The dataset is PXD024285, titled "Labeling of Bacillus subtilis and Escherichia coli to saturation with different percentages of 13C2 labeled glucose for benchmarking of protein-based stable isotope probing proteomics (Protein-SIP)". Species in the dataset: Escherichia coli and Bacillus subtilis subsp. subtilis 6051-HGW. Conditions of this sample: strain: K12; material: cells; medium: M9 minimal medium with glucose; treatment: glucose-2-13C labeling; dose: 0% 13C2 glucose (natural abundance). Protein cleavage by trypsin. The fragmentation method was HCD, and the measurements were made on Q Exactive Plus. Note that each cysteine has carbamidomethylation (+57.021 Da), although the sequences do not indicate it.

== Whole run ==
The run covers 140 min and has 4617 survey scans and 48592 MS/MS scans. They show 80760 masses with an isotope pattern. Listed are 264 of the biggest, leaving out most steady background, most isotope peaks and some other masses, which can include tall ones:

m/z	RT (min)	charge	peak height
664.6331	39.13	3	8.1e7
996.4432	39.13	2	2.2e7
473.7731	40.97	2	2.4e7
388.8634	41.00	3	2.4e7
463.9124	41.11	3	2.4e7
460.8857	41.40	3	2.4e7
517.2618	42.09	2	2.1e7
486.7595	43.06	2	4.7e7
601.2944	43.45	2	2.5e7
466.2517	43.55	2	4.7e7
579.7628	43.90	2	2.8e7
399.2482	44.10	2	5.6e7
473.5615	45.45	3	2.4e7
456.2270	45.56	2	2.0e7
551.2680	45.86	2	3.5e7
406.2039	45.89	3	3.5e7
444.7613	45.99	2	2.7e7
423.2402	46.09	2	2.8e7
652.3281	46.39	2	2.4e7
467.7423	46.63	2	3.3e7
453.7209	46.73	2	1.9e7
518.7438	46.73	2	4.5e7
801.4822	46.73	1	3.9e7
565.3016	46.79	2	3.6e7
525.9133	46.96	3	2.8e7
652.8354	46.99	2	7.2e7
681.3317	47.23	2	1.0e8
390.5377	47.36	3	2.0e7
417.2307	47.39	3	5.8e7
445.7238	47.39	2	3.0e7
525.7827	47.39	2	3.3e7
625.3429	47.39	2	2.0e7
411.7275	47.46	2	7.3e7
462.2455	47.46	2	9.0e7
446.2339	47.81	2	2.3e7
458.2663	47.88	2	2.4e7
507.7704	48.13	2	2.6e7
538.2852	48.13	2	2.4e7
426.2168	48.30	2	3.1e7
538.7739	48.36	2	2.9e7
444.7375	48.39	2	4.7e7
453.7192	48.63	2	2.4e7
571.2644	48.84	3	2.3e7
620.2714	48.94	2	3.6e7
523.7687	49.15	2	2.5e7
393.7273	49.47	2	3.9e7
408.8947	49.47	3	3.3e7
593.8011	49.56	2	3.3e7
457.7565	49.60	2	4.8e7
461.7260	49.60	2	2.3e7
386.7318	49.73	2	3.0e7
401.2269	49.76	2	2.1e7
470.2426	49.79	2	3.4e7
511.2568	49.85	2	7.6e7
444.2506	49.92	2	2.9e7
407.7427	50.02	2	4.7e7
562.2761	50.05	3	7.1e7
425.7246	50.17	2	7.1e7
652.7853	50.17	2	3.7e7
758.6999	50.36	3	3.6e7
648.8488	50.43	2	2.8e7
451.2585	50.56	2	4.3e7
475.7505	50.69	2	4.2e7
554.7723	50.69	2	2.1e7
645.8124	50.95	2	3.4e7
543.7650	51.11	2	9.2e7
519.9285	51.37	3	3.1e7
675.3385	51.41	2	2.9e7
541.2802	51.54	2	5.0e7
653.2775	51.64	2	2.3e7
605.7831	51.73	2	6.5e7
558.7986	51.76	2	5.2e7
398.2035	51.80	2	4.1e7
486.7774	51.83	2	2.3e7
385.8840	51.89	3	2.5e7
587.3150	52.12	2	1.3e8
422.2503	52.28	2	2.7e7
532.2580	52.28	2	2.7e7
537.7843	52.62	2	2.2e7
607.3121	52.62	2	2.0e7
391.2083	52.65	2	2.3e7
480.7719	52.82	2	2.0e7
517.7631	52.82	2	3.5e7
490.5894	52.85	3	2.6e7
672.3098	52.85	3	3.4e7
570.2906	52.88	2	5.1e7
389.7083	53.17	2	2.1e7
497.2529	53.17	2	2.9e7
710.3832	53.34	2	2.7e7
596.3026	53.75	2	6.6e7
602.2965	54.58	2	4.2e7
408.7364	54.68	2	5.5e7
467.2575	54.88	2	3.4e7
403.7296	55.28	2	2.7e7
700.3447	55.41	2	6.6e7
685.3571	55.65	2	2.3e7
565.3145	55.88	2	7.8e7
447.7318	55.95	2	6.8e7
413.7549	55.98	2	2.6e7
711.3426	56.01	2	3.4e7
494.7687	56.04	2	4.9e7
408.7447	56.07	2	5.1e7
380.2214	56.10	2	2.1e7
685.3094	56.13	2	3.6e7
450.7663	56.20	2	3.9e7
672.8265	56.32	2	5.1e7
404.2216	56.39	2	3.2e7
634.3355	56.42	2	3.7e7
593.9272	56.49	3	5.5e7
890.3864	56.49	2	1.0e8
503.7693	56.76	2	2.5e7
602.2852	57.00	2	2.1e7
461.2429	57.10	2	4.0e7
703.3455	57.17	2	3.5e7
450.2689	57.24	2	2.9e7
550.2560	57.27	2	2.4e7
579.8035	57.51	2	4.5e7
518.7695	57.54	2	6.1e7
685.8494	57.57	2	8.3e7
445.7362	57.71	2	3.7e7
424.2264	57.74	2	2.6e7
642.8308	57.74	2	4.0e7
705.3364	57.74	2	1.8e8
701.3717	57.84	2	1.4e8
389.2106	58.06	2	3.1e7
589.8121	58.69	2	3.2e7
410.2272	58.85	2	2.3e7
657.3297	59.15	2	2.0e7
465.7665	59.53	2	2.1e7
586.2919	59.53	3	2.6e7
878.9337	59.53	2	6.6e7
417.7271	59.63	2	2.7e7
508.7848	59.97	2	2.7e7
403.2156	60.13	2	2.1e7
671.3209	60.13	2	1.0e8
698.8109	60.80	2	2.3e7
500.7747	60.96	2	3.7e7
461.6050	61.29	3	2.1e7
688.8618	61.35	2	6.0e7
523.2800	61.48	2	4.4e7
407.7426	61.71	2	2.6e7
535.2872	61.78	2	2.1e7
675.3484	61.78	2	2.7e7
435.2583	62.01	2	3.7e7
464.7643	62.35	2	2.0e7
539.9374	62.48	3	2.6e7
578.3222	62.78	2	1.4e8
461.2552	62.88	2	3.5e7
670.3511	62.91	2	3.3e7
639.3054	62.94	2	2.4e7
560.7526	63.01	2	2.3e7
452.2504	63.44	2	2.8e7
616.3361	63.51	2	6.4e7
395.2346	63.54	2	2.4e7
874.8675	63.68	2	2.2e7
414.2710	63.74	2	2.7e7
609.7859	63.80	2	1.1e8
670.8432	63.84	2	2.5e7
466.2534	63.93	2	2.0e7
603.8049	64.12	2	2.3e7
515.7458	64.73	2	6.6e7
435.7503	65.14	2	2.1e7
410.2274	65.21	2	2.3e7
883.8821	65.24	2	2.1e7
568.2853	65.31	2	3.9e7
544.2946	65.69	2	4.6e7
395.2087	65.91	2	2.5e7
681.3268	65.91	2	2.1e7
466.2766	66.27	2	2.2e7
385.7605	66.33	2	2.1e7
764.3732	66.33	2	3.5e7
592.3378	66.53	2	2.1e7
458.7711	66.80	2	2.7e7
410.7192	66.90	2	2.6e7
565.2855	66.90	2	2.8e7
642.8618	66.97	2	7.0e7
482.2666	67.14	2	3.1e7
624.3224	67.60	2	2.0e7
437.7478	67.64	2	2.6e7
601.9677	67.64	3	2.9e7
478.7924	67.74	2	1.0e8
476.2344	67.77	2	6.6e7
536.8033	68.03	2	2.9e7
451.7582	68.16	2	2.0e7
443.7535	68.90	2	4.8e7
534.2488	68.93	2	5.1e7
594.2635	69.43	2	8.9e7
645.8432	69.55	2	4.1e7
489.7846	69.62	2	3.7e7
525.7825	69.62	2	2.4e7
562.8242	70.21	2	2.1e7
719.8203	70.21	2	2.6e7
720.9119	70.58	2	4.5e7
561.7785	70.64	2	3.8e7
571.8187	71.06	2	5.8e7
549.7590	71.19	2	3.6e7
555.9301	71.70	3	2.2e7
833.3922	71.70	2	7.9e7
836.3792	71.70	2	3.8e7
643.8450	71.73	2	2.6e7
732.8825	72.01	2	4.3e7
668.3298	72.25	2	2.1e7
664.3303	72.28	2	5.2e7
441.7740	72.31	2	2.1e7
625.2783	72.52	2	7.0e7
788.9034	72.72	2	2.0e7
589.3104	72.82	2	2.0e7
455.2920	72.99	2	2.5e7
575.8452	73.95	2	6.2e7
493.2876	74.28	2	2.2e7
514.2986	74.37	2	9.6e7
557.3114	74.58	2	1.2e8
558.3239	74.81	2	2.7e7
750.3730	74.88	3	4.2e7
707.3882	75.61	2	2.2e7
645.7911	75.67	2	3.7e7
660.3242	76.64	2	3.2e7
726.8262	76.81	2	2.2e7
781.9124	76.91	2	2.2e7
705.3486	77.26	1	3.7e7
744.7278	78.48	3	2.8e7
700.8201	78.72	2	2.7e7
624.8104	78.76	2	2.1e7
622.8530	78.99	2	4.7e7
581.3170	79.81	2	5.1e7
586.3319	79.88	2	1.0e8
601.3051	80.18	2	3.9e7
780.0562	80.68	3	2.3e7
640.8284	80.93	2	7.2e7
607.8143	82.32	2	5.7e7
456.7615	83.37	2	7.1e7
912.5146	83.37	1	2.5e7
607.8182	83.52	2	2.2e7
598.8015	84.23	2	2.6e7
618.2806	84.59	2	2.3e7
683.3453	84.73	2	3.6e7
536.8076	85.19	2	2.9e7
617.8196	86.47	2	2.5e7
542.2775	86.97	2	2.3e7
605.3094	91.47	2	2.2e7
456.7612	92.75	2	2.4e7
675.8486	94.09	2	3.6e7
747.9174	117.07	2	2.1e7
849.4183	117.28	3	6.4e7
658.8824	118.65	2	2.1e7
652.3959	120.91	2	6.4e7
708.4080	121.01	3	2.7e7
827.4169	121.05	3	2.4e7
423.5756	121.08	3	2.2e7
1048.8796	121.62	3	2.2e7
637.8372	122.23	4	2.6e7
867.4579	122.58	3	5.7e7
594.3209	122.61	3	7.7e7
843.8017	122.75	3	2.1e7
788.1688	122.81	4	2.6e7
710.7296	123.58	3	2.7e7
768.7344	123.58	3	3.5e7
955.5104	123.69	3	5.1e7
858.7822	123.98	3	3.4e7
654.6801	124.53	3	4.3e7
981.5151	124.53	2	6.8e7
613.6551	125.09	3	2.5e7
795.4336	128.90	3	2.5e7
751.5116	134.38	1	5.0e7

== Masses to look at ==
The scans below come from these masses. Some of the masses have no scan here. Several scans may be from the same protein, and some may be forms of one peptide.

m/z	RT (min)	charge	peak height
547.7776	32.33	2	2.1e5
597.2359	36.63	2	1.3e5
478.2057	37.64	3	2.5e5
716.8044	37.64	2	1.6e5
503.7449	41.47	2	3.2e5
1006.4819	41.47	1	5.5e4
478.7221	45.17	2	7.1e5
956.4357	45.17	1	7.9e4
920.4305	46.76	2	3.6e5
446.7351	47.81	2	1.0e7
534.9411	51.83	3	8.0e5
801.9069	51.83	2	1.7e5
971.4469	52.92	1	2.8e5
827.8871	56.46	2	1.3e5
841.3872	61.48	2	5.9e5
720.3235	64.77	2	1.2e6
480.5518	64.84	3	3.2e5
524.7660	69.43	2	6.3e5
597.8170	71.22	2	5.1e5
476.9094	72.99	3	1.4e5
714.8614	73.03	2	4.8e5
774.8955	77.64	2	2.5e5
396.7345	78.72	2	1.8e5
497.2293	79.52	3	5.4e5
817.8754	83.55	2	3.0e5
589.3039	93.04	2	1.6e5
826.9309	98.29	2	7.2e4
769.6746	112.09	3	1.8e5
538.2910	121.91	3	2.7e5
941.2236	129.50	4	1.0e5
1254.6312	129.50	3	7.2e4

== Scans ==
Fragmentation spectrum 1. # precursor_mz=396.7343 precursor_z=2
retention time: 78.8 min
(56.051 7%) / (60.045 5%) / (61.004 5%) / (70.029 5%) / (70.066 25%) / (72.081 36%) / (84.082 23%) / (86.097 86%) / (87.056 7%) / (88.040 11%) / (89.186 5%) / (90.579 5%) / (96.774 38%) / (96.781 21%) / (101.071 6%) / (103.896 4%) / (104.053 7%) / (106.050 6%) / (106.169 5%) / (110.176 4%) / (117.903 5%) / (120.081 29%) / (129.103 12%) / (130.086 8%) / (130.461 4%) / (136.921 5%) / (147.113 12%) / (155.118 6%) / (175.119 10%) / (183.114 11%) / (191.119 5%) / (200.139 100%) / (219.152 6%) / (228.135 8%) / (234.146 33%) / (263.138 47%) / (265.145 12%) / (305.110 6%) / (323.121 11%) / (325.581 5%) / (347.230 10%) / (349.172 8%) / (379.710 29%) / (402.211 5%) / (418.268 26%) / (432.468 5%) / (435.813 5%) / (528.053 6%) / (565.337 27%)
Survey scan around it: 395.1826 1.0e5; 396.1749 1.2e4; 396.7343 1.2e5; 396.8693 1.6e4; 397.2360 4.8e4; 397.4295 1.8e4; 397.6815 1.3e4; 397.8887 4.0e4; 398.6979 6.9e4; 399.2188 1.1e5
Peak identities: {"147.113": "y1 +K", "234.146": "y2 +S", "347.230": "y3 +L", "418.268": "y4 +A", "565.337": "y5 +F", "228.135": "b2 +NL", "129.103": "y1-H2O", "130.086": "y1-NH3", "87.056": "a1", "200.139": "a2", "60.045": "immonium S", "84.082": "immonium K-NH3", "86.097": "immonium L/I", "120.081": "immonium F"}
Possible identities:
* NLFALSK	99%
From: HTH-type transcriptional regulator DicA (dicA, P06966)

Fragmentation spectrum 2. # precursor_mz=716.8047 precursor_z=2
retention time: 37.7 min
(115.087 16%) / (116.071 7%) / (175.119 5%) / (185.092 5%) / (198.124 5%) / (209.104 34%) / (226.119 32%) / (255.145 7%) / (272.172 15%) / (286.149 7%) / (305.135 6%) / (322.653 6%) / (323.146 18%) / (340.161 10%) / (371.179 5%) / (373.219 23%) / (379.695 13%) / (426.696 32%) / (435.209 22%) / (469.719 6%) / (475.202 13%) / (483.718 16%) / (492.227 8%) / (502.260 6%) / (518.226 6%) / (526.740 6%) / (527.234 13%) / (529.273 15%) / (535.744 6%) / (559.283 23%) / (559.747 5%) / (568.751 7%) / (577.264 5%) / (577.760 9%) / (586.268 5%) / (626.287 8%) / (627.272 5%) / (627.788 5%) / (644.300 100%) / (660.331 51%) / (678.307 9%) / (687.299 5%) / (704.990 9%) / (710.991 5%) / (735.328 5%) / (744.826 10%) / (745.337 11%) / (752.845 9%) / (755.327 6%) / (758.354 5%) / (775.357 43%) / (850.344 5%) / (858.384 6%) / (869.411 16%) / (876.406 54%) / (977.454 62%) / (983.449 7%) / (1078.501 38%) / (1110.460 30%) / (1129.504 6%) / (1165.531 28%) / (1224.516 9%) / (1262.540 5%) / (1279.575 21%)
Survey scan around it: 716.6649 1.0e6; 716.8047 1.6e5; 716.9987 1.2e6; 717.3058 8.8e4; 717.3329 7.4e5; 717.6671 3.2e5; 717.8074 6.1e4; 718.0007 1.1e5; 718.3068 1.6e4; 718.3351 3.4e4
Peak identities: {"175.119": "y1 +R", "678.307": "y6", "850.344": "y8 +GD", "1110.460": "y10 +PY", "1224.516": "y11 +N", "209.104": "b2 +AH", "323.146": "b3 +N", "475.202": "y4-H2O", "305.135": "b3-H2O"}
Possible identities:
* AHNPYGDGQACSR	90%
From: UDP-N-acetylglucosamine 2-epimerase (wecB, Q8XAR8)
Likely interfering peptide: REKDDPQNSTTTDTGETPR/3 at m/z 716.66, with y2 272.172, b2 286.149, y3 373.219, y4 502.260, b4 529.273, y5 559.283, b5 644.300, y6 660.331, y7 775.357, b7 869.411, y8 876.406, y9 977.454, b8 983.449, y10 1078.501, y11 1165.531, y12 1279.575

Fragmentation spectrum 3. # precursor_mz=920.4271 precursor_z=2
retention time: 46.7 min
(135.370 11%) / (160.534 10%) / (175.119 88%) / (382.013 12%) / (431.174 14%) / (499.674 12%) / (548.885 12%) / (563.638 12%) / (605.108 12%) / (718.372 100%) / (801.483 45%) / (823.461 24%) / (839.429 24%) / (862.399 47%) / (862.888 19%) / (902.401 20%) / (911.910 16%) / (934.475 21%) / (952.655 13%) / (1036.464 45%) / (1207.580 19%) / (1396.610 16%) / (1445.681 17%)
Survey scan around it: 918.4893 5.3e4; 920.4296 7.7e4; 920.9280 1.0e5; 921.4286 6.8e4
Peak identities: -
Possible identities: no confident match

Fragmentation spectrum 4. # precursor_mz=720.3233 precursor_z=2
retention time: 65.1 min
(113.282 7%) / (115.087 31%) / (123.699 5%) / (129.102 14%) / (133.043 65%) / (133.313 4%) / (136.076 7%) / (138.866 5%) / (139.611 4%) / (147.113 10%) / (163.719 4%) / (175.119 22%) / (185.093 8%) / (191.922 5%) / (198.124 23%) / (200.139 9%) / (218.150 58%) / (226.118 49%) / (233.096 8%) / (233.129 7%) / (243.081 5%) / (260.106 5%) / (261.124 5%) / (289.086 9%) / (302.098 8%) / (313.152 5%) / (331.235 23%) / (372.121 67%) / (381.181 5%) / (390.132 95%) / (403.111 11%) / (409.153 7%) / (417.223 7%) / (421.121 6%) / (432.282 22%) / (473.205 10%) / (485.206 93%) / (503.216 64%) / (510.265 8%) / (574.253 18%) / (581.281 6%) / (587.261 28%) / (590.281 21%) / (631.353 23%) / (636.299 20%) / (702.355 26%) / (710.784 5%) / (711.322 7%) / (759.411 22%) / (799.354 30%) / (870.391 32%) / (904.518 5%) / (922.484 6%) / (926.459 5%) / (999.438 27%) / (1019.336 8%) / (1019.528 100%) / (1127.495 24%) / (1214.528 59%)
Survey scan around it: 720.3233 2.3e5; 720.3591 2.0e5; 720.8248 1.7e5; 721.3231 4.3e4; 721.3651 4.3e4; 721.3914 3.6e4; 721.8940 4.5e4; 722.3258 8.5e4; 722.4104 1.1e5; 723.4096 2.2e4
Peak identities: {"175.119": "y1 +R", "417.223": "y3 +NQ", "631.353": "y5 +TL", "759.411": "y6 +Q", "1019.528": "y8 +PY", "510.265": "y8++", "590.281": "y9++ +C", "421.121": "b3 +EMC", "581.281": "y9-H2O++", "243.081": "b2-H2O", "403.111": "b3-H2O", "233.096": "a2", "711.322": "p-H2O++", "133.043": "immonium C(cam)", "136.076": "immonium Y"}
Possible identities:
* EMCPYQTLNQR	99%
From: Ribosome modulation factor (rmf, P0AFW3)

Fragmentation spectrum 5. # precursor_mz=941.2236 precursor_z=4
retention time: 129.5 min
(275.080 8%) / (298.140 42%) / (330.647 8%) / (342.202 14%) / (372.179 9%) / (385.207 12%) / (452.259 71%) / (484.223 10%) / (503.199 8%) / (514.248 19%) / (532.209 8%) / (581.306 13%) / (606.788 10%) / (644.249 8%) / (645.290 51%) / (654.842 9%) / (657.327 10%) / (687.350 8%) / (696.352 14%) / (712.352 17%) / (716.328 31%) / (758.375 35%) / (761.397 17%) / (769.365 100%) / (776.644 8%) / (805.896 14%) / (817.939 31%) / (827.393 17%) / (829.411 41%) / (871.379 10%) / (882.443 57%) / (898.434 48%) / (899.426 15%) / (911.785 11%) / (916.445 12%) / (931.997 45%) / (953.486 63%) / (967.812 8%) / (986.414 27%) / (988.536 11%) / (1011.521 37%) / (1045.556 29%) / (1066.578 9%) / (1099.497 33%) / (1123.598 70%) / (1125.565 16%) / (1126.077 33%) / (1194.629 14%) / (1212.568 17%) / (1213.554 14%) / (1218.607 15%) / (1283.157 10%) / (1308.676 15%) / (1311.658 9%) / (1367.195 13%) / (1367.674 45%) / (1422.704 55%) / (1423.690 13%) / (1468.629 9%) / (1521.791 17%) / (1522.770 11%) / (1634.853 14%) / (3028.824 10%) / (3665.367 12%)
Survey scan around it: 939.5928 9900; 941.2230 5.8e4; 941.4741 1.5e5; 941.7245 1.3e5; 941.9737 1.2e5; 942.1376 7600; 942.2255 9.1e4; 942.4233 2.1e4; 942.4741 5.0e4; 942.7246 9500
Peak identities: {"452.259": "y4", "581.306": "y5 +E", "712.352": "y6 +M", "769.365": "y7 +G", "882.443": "y8 +L", "953.486": "y9 +A", "1066.578": "y10 +L", "1123.598": "y11 +G", "1194.629": "y12 +A", "1308.676": "y13 +N", "654.842": "y13++", "1422.704": "y14 +N", "1521.791": "y15 +V", "761.397": "y15++", "1634.853": "y16 +L", "817.939": "y16++", "931.997": "y18++ +DI", "988.536": "y19++ +I", "1045.556": "y20++ +N", "1125.565": "y21++ +C", "1218.607": "y22++ +W", "1283.157": "y23++ +E", "1367.195": "y25++ +PA", "911.785": "y25+++", "385.207": "b4", "514.248": "b5 +E", "645.290": "b6 +M", "758.375": "b7 +L", "829.411": "b8 +A", "916.445": "b9 +S", "898.434": "b9-H2O", "1011.521": "b10-H2O", "275.080": "internal CN", "298.140": "internal PAE", "342.202": "internal IDI", "372.179": "internal IEE", "644.249": "internal PAEWC"}
Possible identities:
* AAIEEMLASLPAEWCNIDILVNNAGLALGMEPAHK	99%
From: NADP-dependent 3-hydroxy acid dehydrogenase YdfG (ydfG, P39831)

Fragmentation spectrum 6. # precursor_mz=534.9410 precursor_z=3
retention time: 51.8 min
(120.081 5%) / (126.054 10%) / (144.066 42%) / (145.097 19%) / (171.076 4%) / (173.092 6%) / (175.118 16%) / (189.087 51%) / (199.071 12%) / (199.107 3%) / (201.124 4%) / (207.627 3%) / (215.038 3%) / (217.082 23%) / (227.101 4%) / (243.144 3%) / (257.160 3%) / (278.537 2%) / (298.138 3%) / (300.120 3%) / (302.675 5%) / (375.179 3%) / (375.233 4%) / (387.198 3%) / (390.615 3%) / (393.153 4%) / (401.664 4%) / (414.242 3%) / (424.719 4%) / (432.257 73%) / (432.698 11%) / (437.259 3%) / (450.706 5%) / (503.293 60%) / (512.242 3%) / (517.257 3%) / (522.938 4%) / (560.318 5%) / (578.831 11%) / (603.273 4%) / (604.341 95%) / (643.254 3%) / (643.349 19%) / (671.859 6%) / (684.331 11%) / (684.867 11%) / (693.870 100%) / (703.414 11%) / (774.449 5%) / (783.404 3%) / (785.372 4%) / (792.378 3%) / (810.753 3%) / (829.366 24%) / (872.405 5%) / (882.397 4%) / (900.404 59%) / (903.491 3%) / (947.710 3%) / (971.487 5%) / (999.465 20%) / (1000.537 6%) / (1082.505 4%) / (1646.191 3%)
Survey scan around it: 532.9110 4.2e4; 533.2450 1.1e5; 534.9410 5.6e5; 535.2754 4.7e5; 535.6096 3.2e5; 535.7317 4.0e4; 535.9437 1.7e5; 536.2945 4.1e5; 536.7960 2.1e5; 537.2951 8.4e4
Peak identities: {"175.118": "y1 +R", "375.233": "y3 +TV", "432.257": "y4 +G", "503.293": "y5 +A", "604.341": "y6 +T", "302.675": "y6++", "703.414": "y7 +V", "774.449": "y8 +A", "903.491": "y9 +E", "1000.537": "y10 +P", "578.831": "y11++ +R", "643.349": "y12++ +E", "693.870": "y13++ +T", "217.082": "b2 +DT", "603.273": "b5 +TER", "829.366": "b7 +PE", "900.404": "b8 +A", "450.706": "b8++", "999.465": "b9 +V", "257.160": "y2-NH3", "414.242": "y4-H2O", "207.627": "y4-H2O++", "243.144": "y5-H2O++", "684.867": "y13-H2O++", "199.071": "b2-H2O", "300.120": "b3-H2O", "882.397": "b8-H2O", "1082.505": "b10-H2O", "189.087": "a2", "872.405": "a8", "145.097": "internal TA-CO", "173.092": "internal TA", "199.107": "internal PE-CO", "201.124": "internal VT", "227.101": "internal PE", "298.138": "internal PEA", "387.198": "internal TER"}
Possible identities:
* DTTERPEAVTAGTVR	99%
From: UDP-N-acetylglucosamine 2-epimerase (wecB, Q8XAR8)

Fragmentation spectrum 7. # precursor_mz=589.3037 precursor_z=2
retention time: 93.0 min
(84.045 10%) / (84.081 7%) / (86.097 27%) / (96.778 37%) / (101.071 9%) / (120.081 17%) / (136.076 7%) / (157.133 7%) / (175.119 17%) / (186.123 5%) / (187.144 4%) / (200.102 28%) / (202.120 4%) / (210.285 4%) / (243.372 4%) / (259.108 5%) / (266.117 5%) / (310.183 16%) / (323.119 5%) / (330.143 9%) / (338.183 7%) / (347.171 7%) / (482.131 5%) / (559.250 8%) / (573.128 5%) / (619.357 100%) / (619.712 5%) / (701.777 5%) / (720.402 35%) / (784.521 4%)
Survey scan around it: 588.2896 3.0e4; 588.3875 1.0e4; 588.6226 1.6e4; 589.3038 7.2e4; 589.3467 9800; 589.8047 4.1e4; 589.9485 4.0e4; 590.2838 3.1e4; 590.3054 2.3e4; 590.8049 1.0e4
Peak identities: {"175.119": "y1 +R", "338.183": "y2 +Y", "619.357": "y5 +PAL", "310.183": "y5++", "720.402": "y6 +T", "259.108": "b2 +(-17.03)-QF", "330.143": "b3 +A", "559.250": "b5 +QT", "84.045": "a1", "200.102": "internal AQ", "347.171": "internal FAQ", "86.097": "immonium L/I", "101.071": "immonium Q", "120.081": "immonium F", "136.076": "immonium Y"}
Possible identities:
* (-17.03)-QFAQTPALYR	99%
From: Right origin-binding protein (rob, P0ACI1)

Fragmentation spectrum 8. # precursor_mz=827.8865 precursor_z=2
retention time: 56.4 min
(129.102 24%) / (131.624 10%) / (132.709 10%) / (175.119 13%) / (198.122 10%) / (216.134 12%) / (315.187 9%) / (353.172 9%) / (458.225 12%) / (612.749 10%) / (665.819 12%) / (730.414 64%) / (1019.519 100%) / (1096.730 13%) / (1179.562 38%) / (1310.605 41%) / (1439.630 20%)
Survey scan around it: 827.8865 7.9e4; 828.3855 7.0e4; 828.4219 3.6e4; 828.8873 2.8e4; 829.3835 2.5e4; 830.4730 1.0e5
Peak identities: {"175.119": "y1 +R", "1019.519": "y8", "1179.562": "y9 +C", "1310.605": "y10 +M", "1439.630": "y11 +E", "216.134": "b2 +SK", "198.122": "b2-H2O"}
Possible identities:
* SKEMCPYQTLNQR	90%
From: Ribosome modulation factor (rmf, P0AFW3)

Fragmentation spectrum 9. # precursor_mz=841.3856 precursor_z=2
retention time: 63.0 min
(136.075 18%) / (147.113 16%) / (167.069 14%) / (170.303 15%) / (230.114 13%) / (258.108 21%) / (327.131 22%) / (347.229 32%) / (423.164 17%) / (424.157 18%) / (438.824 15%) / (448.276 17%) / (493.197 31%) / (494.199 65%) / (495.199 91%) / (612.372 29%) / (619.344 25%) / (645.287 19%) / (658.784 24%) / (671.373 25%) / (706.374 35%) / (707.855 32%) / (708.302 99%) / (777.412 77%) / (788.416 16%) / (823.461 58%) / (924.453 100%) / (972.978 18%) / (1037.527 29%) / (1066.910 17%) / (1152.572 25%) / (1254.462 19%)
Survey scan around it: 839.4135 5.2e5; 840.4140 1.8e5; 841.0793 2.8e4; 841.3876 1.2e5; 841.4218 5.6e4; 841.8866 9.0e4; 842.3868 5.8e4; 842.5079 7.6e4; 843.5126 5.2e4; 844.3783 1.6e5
Peak identities: -
Possible identities: not identified

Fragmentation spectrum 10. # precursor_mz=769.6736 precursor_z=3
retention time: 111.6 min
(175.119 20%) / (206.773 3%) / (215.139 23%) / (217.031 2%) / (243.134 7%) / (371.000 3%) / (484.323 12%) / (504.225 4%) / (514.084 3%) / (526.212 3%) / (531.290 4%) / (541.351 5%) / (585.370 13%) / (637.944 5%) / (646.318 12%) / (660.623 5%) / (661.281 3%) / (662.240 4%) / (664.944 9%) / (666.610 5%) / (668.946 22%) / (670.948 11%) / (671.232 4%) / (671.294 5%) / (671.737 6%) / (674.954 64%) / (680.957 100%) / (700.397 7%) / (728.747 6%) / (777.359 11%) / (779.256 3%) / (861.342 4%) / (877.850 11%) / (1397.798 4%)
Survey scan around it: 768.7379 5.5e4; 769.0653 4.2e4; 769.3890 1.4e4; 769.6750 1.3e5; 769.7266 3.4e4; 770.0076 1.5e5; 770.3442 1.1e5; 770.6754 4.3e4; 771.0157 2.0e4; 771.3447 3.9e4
Peak identities: -
Possible identities: unknown

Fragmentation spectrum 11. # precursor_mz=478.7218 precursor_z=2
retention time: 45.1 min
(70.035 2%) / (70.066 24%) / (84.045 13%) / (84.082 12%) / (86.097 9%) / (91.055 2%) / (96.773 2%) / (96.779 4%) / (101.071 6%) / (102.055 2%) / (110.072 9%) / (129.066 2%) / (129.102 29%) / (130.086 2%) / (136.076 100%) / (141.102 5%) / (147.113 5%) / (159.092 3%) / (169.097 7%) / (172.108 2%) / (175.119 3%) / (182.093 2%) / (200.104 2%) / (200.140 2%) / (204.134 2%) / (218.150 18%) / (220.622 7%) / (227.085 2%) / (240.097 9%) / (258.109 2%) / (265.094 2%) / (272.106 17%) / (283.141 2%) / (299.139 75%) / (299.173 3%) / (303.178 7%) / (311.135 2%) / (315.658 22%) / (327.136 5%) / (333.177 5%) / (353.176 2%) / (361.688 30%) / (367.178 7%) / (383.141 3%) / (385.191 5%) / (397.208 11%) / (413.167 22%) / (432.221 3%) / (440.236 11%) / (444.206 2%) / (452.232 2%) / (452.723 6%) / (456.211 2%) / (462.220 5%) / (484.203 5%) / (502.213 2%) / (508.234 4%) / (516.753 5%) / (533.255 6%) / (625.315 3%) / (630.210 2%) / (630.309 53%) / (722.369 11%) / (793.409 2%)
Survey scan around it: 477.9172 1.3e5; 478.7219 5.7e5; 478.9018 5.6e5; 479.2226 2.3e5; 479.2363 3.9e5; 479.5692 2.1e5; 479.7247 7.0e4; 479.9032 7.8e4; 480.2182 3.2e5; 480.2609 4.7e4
Peak identities: {"147.113": "y1 +K", "218.150": "y2 +A", "333.177": "y3 +D", "462.220": "y4 +E", "533.255": "y5 +A", "630.309": "y6 +P", "315.658": "y6++", "327.136": "b2 +YY", "129.102": "y1-H2O", "130.086": "y1-NH3", "200.140": "y2-H2O", "444.206": "y4-H2O", "299.139": "a2", "141.102": "internal PA-CO", "169.097": "internal PA", "413.167": "internal PAED", "484.203": "internal PAEDA", "70.066": "immonium P", "84.045": "immonium E-H2O", "84.082": "immonium K-NH3", "102.055": "immonium E", "136.076": "immonium Y"}
Possible identities:
* YYPAEDAK	99%
From: Right origin-binding protein (rob, P0ACI1)

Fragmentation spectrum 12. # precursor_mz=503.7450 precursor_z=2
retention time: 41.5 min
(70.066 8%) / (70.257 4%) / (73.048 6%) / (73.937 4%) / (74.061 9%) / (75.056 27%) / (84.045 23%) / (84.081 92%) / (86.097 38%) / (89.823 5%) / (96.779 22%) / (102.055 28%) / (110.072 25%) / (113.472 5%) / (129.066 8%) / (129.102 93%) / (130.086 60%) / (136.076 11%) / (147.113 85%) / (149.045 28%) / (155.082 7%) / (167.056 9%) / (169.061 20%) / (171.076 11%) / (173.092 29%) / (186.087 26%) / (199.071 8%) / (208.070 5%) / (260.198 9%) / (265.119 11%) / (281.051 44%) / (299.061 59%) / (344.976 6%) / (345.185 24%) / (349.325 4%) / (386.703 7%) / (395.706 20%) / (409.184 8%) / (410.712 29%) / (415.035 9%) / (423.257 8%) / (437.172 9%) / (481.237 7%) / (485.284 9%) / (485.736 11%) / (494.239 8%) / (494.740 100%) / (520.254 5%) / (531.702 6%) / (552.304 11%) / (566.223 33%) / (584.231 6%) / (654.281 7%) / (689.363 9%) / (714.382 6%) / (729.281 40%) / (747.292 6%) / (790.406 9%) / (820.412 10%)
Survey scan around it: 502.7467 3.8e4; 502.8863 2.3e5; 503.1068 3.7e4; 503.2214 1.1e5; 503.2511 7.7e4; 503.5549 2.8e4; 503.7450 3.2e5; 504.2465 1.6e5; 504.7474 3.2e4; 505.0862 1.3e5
Peak identities: {"147.113": "y1 +K", "260.198": "y2 +L", "423.257": "y3 +Y", "552.304": "y4 +E", "689.363": "y5 +H", "345.185": "y5++", "790.406": "y6 +T", "395.706": "y6++", "584.231": "b5", "747.292": "b6 +Y", "129.102": "y1-H2O", "130.086": "y1-NH3", "386.703": "y6-H2O++", "199.071": "b2-H2O", "437.172": "b4-H2O", "566.223": "b5-H2O", "729.281": "b6-H2O", "102.055": "a1", "494.740": "p-H2O++", "74.061": "immonium T", "84.045": "immonium E-H2O", "84.081": "immonium K-NH3", "86.097": "immonium L/I", "110.072": "immonium H", "136.076": "immonium Y"}
Possible identities:
* ESTHEYLK	99%
From: Probable acrylyl-CoA reductase AcuI (acuI, P26646)

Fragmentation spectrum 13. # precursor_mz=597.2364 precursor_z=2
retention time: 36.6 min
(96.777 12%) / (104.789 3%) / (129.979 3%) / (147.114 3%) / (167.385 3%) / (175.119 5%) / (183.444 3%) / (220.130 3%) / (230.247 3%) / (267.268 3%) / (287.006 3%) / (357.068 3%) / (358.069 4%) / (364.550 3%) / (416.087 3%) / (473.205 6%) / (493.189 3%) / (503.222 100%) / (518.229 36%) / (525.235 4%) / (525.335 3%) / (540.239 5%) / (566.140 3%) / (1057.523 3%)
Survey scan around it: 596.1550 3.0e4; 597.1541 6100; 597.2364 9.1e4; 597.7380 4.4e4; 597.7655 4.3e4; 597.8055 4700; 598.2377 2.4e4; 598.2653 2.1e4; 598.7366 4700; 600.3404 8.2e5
Peak identities: -
Possible identities: no confident match

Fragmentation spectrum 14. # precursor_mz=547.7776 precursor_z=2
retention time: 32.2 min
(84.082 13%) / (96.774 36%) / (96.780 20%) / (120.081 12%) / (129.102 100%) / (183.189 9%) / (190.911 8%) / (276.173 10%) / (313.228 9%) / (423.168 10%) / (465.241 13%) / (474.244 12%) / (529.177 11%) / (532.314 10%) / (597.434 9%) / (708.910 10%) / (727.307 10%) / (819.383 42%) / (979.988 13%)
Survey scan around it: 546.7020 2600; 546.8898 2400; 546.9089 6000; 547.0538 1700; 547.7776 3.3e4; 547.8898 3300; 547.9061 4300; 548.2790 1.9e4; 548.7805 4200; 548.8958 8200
Peak identities: {"532.314": "y5", "819.383": "y8 +GDD", "474.244": "y9++ +K", "276.173": "b2 +FK", "129.102": "y1-H2O", "465.241": "y9-H2O++", "84.082": "immonium K-NH3", "120.081": "immonium F"}
Possible identities:
* FKGDDGKAEK	90%
From: NADP-dependent 3-hydroxy acid dehydrogenase YdfG (ydfG, P39831)

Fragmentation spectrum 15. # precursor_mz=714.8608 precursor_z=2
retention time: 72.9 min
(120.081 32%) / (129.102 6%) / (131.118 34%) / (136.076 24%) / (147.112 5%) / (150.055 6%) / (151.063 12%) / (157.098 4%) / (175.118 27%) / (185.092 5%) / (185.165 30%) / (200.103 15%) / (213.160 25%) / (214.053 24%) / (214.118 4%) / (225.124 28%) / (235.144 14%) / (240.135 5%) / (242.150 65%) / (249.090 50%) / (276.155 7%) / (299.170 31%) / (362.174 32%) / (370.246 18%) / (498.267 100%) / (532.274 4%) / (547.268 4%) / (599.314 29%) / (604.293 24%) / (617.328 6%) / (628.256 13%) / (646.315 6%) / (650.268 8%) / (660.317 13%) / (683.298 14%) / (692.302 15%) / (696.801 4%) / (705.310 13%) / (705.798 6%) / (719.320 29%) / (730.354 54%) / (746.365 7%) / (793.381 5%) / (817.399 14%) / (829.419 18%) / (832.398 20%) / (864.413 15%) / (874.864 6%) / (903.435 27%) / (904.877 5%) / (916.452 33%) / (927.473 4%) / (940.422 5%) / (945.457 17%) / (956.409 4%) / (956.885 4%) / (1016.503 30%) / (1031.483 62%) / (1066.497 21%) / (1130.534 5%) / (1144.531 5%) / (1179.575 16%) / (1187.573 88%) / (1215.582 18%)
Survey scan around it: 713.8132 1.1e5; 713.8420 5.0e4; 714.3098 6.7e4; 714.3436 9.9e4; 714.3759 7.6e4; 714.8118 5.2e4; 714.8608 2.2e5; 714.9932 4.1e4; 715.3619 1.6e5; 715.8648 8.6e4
Peak identities: {"175.118": "y1 +R", "498.267": "y4 +PPE", "599.314": "y5 +T", "730.354": "y6 +M", "829.419": "y7 +V", "916.452": "y8 +S", "1031.483": "y9 +D", "1187.573": "y11 +GV", "242.150": "b2 +LQ", "299.170": "b3 +G", "225.124": "b2-NH3", "129.102": "internal GV-CO", "157.098": "internal GV"}
Possible identities:
* LQGVDSVMTPPER	99%
From: Probable acrylyl-CoA reductase AcuI (acuI, P26646)

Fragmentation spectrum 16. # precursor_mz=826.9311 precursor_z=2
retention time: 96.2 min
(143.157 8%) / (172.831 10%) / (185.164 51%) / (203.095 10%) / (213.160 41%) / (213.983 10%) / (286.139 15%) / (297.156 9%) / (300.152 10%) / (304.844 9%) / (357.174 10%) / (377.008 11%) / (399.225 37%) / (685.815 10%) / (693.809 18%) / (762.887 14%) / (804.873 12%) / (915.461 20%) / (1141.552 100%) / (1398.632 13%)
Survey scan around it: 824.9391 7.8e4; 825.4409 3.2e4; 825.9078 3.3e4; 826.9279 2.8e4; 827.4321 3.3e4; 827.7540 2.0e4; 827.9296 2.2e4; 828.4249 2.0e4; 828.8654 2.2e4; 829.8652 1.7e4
Peak identities: {"915.461": "y8", "1141.552": "y10 +PE", "213.160": "b2 +LV", "399.225": "b4 +AD", "185.164": "a2", "286.139": "internal VAD"}
Possible identities:
* LVADLPESFYTQAAK	90%
From: Probable acrylyl-CoA reductase AcuI (acuI, P26646)

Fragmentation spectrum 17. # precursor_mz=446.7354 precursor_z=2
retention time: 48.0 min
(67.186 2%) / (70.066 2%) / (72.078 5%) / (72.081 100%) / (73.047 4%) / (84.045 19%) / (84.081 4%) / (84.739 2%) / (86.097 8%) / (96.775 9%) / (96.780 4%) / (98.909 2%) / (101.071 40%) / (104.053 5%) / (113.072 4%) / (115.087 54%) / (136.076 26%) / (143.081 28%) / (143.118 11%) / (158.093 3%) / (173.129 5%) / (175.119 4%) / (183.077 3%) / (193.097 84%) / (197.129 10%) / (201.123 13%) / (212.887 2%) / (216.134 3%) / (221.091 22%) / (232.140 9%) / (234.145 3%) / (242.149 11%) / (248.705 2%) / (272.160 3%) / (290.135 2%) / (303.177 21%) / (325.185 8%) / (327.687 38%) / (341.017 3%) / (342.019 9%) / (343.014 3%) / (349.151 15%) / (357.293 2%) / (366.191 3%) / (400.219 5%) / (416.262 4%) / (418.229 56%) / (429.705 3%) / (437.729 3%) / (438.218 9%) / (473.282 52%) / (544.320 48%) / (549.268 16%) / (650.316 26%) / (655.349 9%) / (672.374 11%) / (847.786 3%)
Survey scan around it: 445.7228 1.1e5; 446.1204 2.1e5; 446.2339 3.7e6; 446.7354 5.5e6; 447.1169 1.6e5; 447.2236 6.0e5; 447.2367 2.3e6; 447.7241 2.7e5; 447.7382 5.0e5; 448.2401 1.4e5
Peak identities: {"175.119": "y1 +R", "232.140": "y2 +G", "303.177": "y3 +A", "416.262": "y4 +I", "473.282": "y5 +G", "544.320": "y6 +A", "672.374": "y7 +Q", "418.229": "y8++ +Y", "221.091": "b2 +GY", "349.151": "b3 +Q", "158.093": "y1-NH3", "655.349": "y7-NH3", "193.097": "a2", "437.729": "p-H2O++", "438.218": "p-NH3++", "242.149": "internal AGI", "84.045": "immonium Q-NH3", "86.097": "immonium L/I", "101.071": "immonium Q", "136.076": "immonium Y"}
Possible identities:
* GYQAGIAGR	99%
From: Ribosome modulation factor (rmf, P0AFW3)

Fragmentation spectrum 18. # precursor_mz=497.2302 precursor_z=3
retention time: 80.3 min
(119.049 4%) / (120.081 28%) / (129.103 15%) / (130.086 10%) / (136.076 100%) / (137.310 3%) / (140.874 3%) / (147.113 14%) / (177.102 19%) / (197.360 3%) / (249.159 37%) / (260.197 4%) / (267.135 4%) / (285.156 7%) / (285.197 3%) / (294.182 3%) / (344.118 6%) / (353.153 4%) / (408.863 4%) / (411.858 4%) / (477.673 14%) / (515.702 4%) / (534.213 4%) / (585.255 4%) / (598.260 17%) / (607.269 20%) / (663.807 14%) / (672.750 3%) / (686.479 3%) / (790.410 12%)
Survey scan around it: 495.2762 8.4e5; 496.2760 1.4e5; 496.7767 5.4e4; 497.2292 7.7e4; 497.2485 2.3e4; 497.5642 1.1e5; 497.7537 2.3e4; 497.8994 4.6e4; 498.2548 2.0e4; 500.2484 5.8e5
Peak identities: -
Possible identities: not identified

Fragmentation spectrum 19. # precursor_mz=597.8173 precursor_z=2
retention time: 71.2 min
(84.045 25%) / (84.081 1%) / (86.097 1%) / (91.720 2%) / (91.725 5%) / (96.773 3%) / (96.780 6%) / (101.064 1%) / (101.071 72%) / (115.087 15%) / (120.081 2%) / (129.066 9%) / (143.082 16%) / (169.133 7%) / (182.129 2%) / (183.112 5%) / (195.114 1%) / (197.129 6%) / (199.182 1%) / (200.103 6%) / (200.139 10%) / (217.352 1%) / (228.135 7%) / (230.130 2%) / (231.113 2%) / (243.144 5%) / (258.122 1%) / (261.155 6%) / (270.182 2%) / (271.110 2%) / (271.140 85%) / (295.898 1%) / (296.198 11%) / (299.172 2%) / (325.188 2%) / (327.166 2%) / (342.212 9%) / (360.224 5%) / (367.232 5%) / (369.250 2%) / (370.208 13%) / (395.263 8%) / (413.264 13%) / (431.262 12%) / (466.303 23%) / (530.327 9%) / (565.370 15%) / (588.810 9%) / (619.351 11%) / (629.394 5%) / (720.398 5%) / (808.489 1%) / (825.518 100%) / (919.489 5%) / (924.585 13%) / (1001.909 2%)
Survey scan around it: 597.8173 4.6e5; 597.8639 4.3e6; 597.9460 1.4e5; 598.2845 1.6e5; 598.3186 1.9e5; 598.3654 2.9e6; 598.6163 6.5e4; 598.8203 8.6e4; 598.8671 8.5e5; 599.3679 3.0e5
Peak identities: {"619.351": "y5", "720.398": "y6 +T", "919.489": "y8 +AQ", "258.122": "b2-H2O", "101.071": "a1", "588.810": "p-H2O++", "84.045": "immonium Q-NH3", "86.097": "immonium L/I", "120.081": "immonium F"}
Possible identities:
* QFAQTPALYR	90%
From: Right origin-binding protein (rob, P0ACI1)
Likely interfering peptide: AAQVPVVVAVNK/2 at m/z 597.86, with b2 143.082, y2 261.155, b3 271.140, y3 360.224, b4 370.208, y4 431.262, y5 530.327, y6 629.394, y8 825.518, y9 924.585

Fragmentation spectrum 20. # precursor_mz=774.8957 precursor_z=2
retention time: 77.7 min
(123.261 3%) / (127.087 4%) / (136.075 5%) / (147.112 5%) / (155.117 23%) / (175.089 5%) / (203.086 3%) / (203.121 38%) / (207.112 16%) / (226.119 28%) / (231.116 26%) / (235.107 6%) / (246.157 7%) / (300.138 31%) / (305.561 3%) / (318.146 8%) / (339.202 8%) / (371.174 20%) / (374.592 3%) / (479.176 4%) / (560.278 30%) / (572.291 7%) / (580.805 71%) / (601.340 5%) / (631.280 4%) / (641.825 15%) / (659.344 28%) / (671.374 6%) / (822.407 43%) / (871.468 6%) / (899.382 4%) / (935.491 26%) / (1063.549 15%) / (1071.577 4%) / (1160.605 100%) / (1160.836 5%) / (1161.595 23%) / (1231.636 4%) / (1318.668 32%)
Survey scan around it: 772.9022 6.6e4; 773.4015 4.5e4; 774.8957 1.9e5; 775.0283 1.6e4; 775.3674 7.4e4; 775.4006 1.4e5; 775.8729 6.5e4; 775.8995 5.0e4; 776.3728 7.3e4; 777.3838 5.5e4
Peak identities: {"246.157": "y2 +AR", "560.278": "y5 +GQE", "659.344": "y6 +V", "822.407": "y7 +Y", "935.491": "y8 +L", "1063.549": "y9 +Q", "1160.605": "y10 +P", "580.805": "y10++", "1231.636": "y11 +A", "1318.668": "y12 +S", "231.116": "b2 +VM", "318.146": "b3 +S", "572.291": "y10-NH3++", "300.138": "b3-H2O", "371.174": "b4-H2O", "203.121": "a2", "226.119": "internal PQ", "339.202": "internal PQL", "136.075": "immonium Y"}
Possible identities:
* VMSAPQLYVGQEAR	99%
From: Uncharacterized lipoprotein YeaY (yeaY, P0AA91)

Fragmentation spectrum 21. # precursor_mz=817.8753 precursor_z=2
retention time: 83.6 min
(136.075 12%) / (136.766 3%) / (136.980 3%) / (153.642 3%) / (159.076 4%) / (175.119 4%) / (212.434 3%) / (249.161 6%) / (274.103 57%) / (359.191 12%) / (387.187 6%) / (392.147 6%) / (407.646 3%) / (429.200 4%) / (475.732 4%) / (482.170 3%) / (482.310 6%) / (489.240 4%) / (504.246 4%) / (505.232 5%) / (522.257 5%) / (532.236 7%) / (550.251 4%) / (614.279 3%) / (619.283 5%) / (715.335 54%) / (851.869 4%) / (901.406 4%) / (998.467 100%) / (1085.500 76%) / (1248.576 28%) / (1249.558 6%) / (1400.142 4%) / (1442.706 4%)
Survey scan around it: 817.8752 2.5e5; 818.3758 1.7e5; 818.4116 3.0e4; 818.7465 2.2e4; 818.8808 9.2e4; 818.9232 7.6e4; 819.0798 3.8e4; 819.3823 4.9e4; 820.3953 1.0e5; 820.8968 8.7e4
Peak identities: {"175.119": "y1 +R", "489.240": "y4 +EAN", "715.335": "y6 +PE", "901.406": "y7 +W", "998.467": "y8 +P", "1085.500": "y9 +S", "159.076": "b2 +TG", "274.103": "b3 +D", "387.187": "b4 +L", "550.251": "b5 +Y", "532.236": "b5-H2O", "359.191": "a4", "522.257": "a5", "136.075": "immonium Y"}
Possible identities:
* TGDLYSPWPEEANR	99%
From: UDP-N-acetylglucosamine 2-epimerase (wecB, Q8XAR8)

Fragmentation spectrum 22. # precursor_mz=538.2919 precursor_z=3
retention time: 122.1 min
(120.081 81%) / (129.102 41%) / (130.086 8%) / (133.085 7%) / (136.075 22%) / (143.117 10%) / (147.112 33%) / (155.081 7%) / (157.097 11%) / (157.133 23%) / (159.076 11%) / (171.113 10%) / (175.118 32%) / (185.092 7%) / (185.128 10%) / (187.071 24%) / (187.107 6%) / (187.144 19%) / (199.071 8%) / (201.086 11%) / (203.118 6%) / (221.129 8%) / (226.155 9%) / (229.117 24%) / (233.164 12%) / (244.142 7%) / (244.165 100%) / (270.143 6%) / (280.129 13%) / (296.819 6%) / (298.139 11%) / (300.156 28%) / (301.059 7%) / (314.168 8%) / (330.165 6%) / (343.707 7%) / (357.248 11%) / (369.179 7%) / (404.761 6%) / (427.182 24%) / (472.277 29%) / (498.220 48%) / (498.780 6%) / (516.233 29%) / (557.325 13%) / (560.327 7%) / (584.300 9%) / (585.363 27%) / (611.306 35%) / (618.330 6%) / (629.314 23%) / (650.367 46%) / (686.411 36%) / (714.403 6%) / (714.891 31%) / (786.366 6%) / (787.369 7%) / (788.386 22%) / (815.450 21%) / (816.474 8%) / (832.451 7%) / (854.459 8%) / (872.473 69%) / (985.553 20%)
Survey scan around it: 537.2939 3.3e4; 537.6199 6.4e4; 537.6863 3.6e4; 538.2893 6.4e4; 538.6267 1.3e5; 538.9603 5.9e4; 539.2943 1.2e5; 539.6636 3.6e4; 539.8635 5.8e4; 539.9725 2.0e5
Peak identities: {"175.118": "y1 +R", "404.761": "y7++", "557.325": "y10++ +SAF", "650.367": "y11++ +W", "714.891": "y12++ +E", "185.092": "b2 +SP", "157.097": "a2", "120.081": "immonium F"}
Possible identities:
* SPEWSAFGIRPPLR	75%
From: Right origin-binding protein (rob, P0ACI1), if the peptide is right

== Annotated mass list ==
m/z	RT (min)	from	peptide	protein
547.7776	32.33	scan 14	FKGDDGKAEK	ydfG
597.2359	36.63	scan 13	unknown	-
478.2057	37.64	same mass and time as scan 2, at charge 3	AHNPYGDGQACSR	wecB
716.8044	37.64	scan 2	AHNPYGDGQACSR	wecB
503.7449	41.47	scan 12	ESTHEYLK	acuI
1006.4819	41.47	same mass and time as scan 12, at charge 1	ESTHEYLK	acuI
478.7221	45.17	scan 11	YYPAEDAK	rob
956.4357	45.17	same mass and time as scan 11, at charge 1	YYPAEDAK	rob
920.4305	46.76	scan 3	unknown	-
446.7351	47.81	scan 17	GYQAGIAGR	rmf
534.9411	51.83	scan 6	DTTERPEAVTAGTVR	wecB
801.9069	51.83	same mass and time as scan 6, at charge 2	DTTERPEAVTAGTVR	wecB
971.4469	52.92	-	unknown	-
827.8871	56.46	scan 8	SKEMCPYQTLNQR	rmf
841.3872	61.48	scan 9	unknown	-
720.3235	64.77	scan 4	EMCPYQTLNQR	rmf
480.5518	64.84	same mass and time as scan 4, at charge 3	EMCPYQTLNQR	rmf
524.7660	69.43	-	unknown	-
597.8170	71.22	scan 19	QFAQTPALYR	rob
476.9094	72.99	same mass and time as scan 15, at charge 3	LQGVDSVMTPPER	acuI
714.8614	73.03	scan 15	LQGVDSVMTPPER	acuI
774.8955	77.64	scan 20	VMSAPQLYVGQEAR	yeaY
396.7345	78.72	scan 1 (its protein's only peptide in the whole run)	NLFALSK	dicA (rests on one peptide)
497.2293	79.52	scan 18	unknown	-
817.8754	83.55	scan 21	TGDLYSPWPEEANR	wecB
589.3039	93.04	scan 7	(-17.03)-QFAQTPALYR	rob
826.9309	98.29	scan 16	LVADLPESFYTQAAK	acuI
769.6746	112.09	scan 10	unknown	-
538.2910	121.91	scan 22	SPEWSAFGIRPPLR (uncertain)	rob, if the peptide is right
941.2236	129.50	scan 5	AAIEEMLASLPAEWCNIDILVNNAGLALGMEPAHK	ydfG
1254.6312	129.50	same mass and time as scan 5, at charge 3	AAIEEMLASLPAEWCNIDILVNNAGLALGMEPAHK	ydfG

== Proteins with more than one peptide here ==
- Scans 2, 6 and 21: 3 peptides of UDP-N-acetylglucosamine 2-epimerase (wecB, Q8XAR8). These scans cover residues 122-135, 309-323 and 352-364 of its 376 residues.
- Scans 4, 8 and 17: 3 peptides of Ribosome modulation factor (rmf, P0AFW3). These scans cover residues 16-37 of its 55 residues.
- Scans 5 and 14: 2 peptides of NADP-dependent 3-hydroxy acid dehydrogenase YdfG (ydfG, P39831). These scans cover residues 59-93 and 190-199 of its 248 residues.
- Scans 7, 11 and 19: 2 peptides of Right origin-binding protein (rob, P0ACI1). These scans cover residues 95-104 and 264-271 of its 289 residues. Scan 22 may belong here too.
- Scans 12, 15 and 16: 3 peptides of Probable acrylyl-CoA reductase AcuI (acuI, P26646). These scans cover residues 181-188, 262-274 and 282-296 of its 324 residues.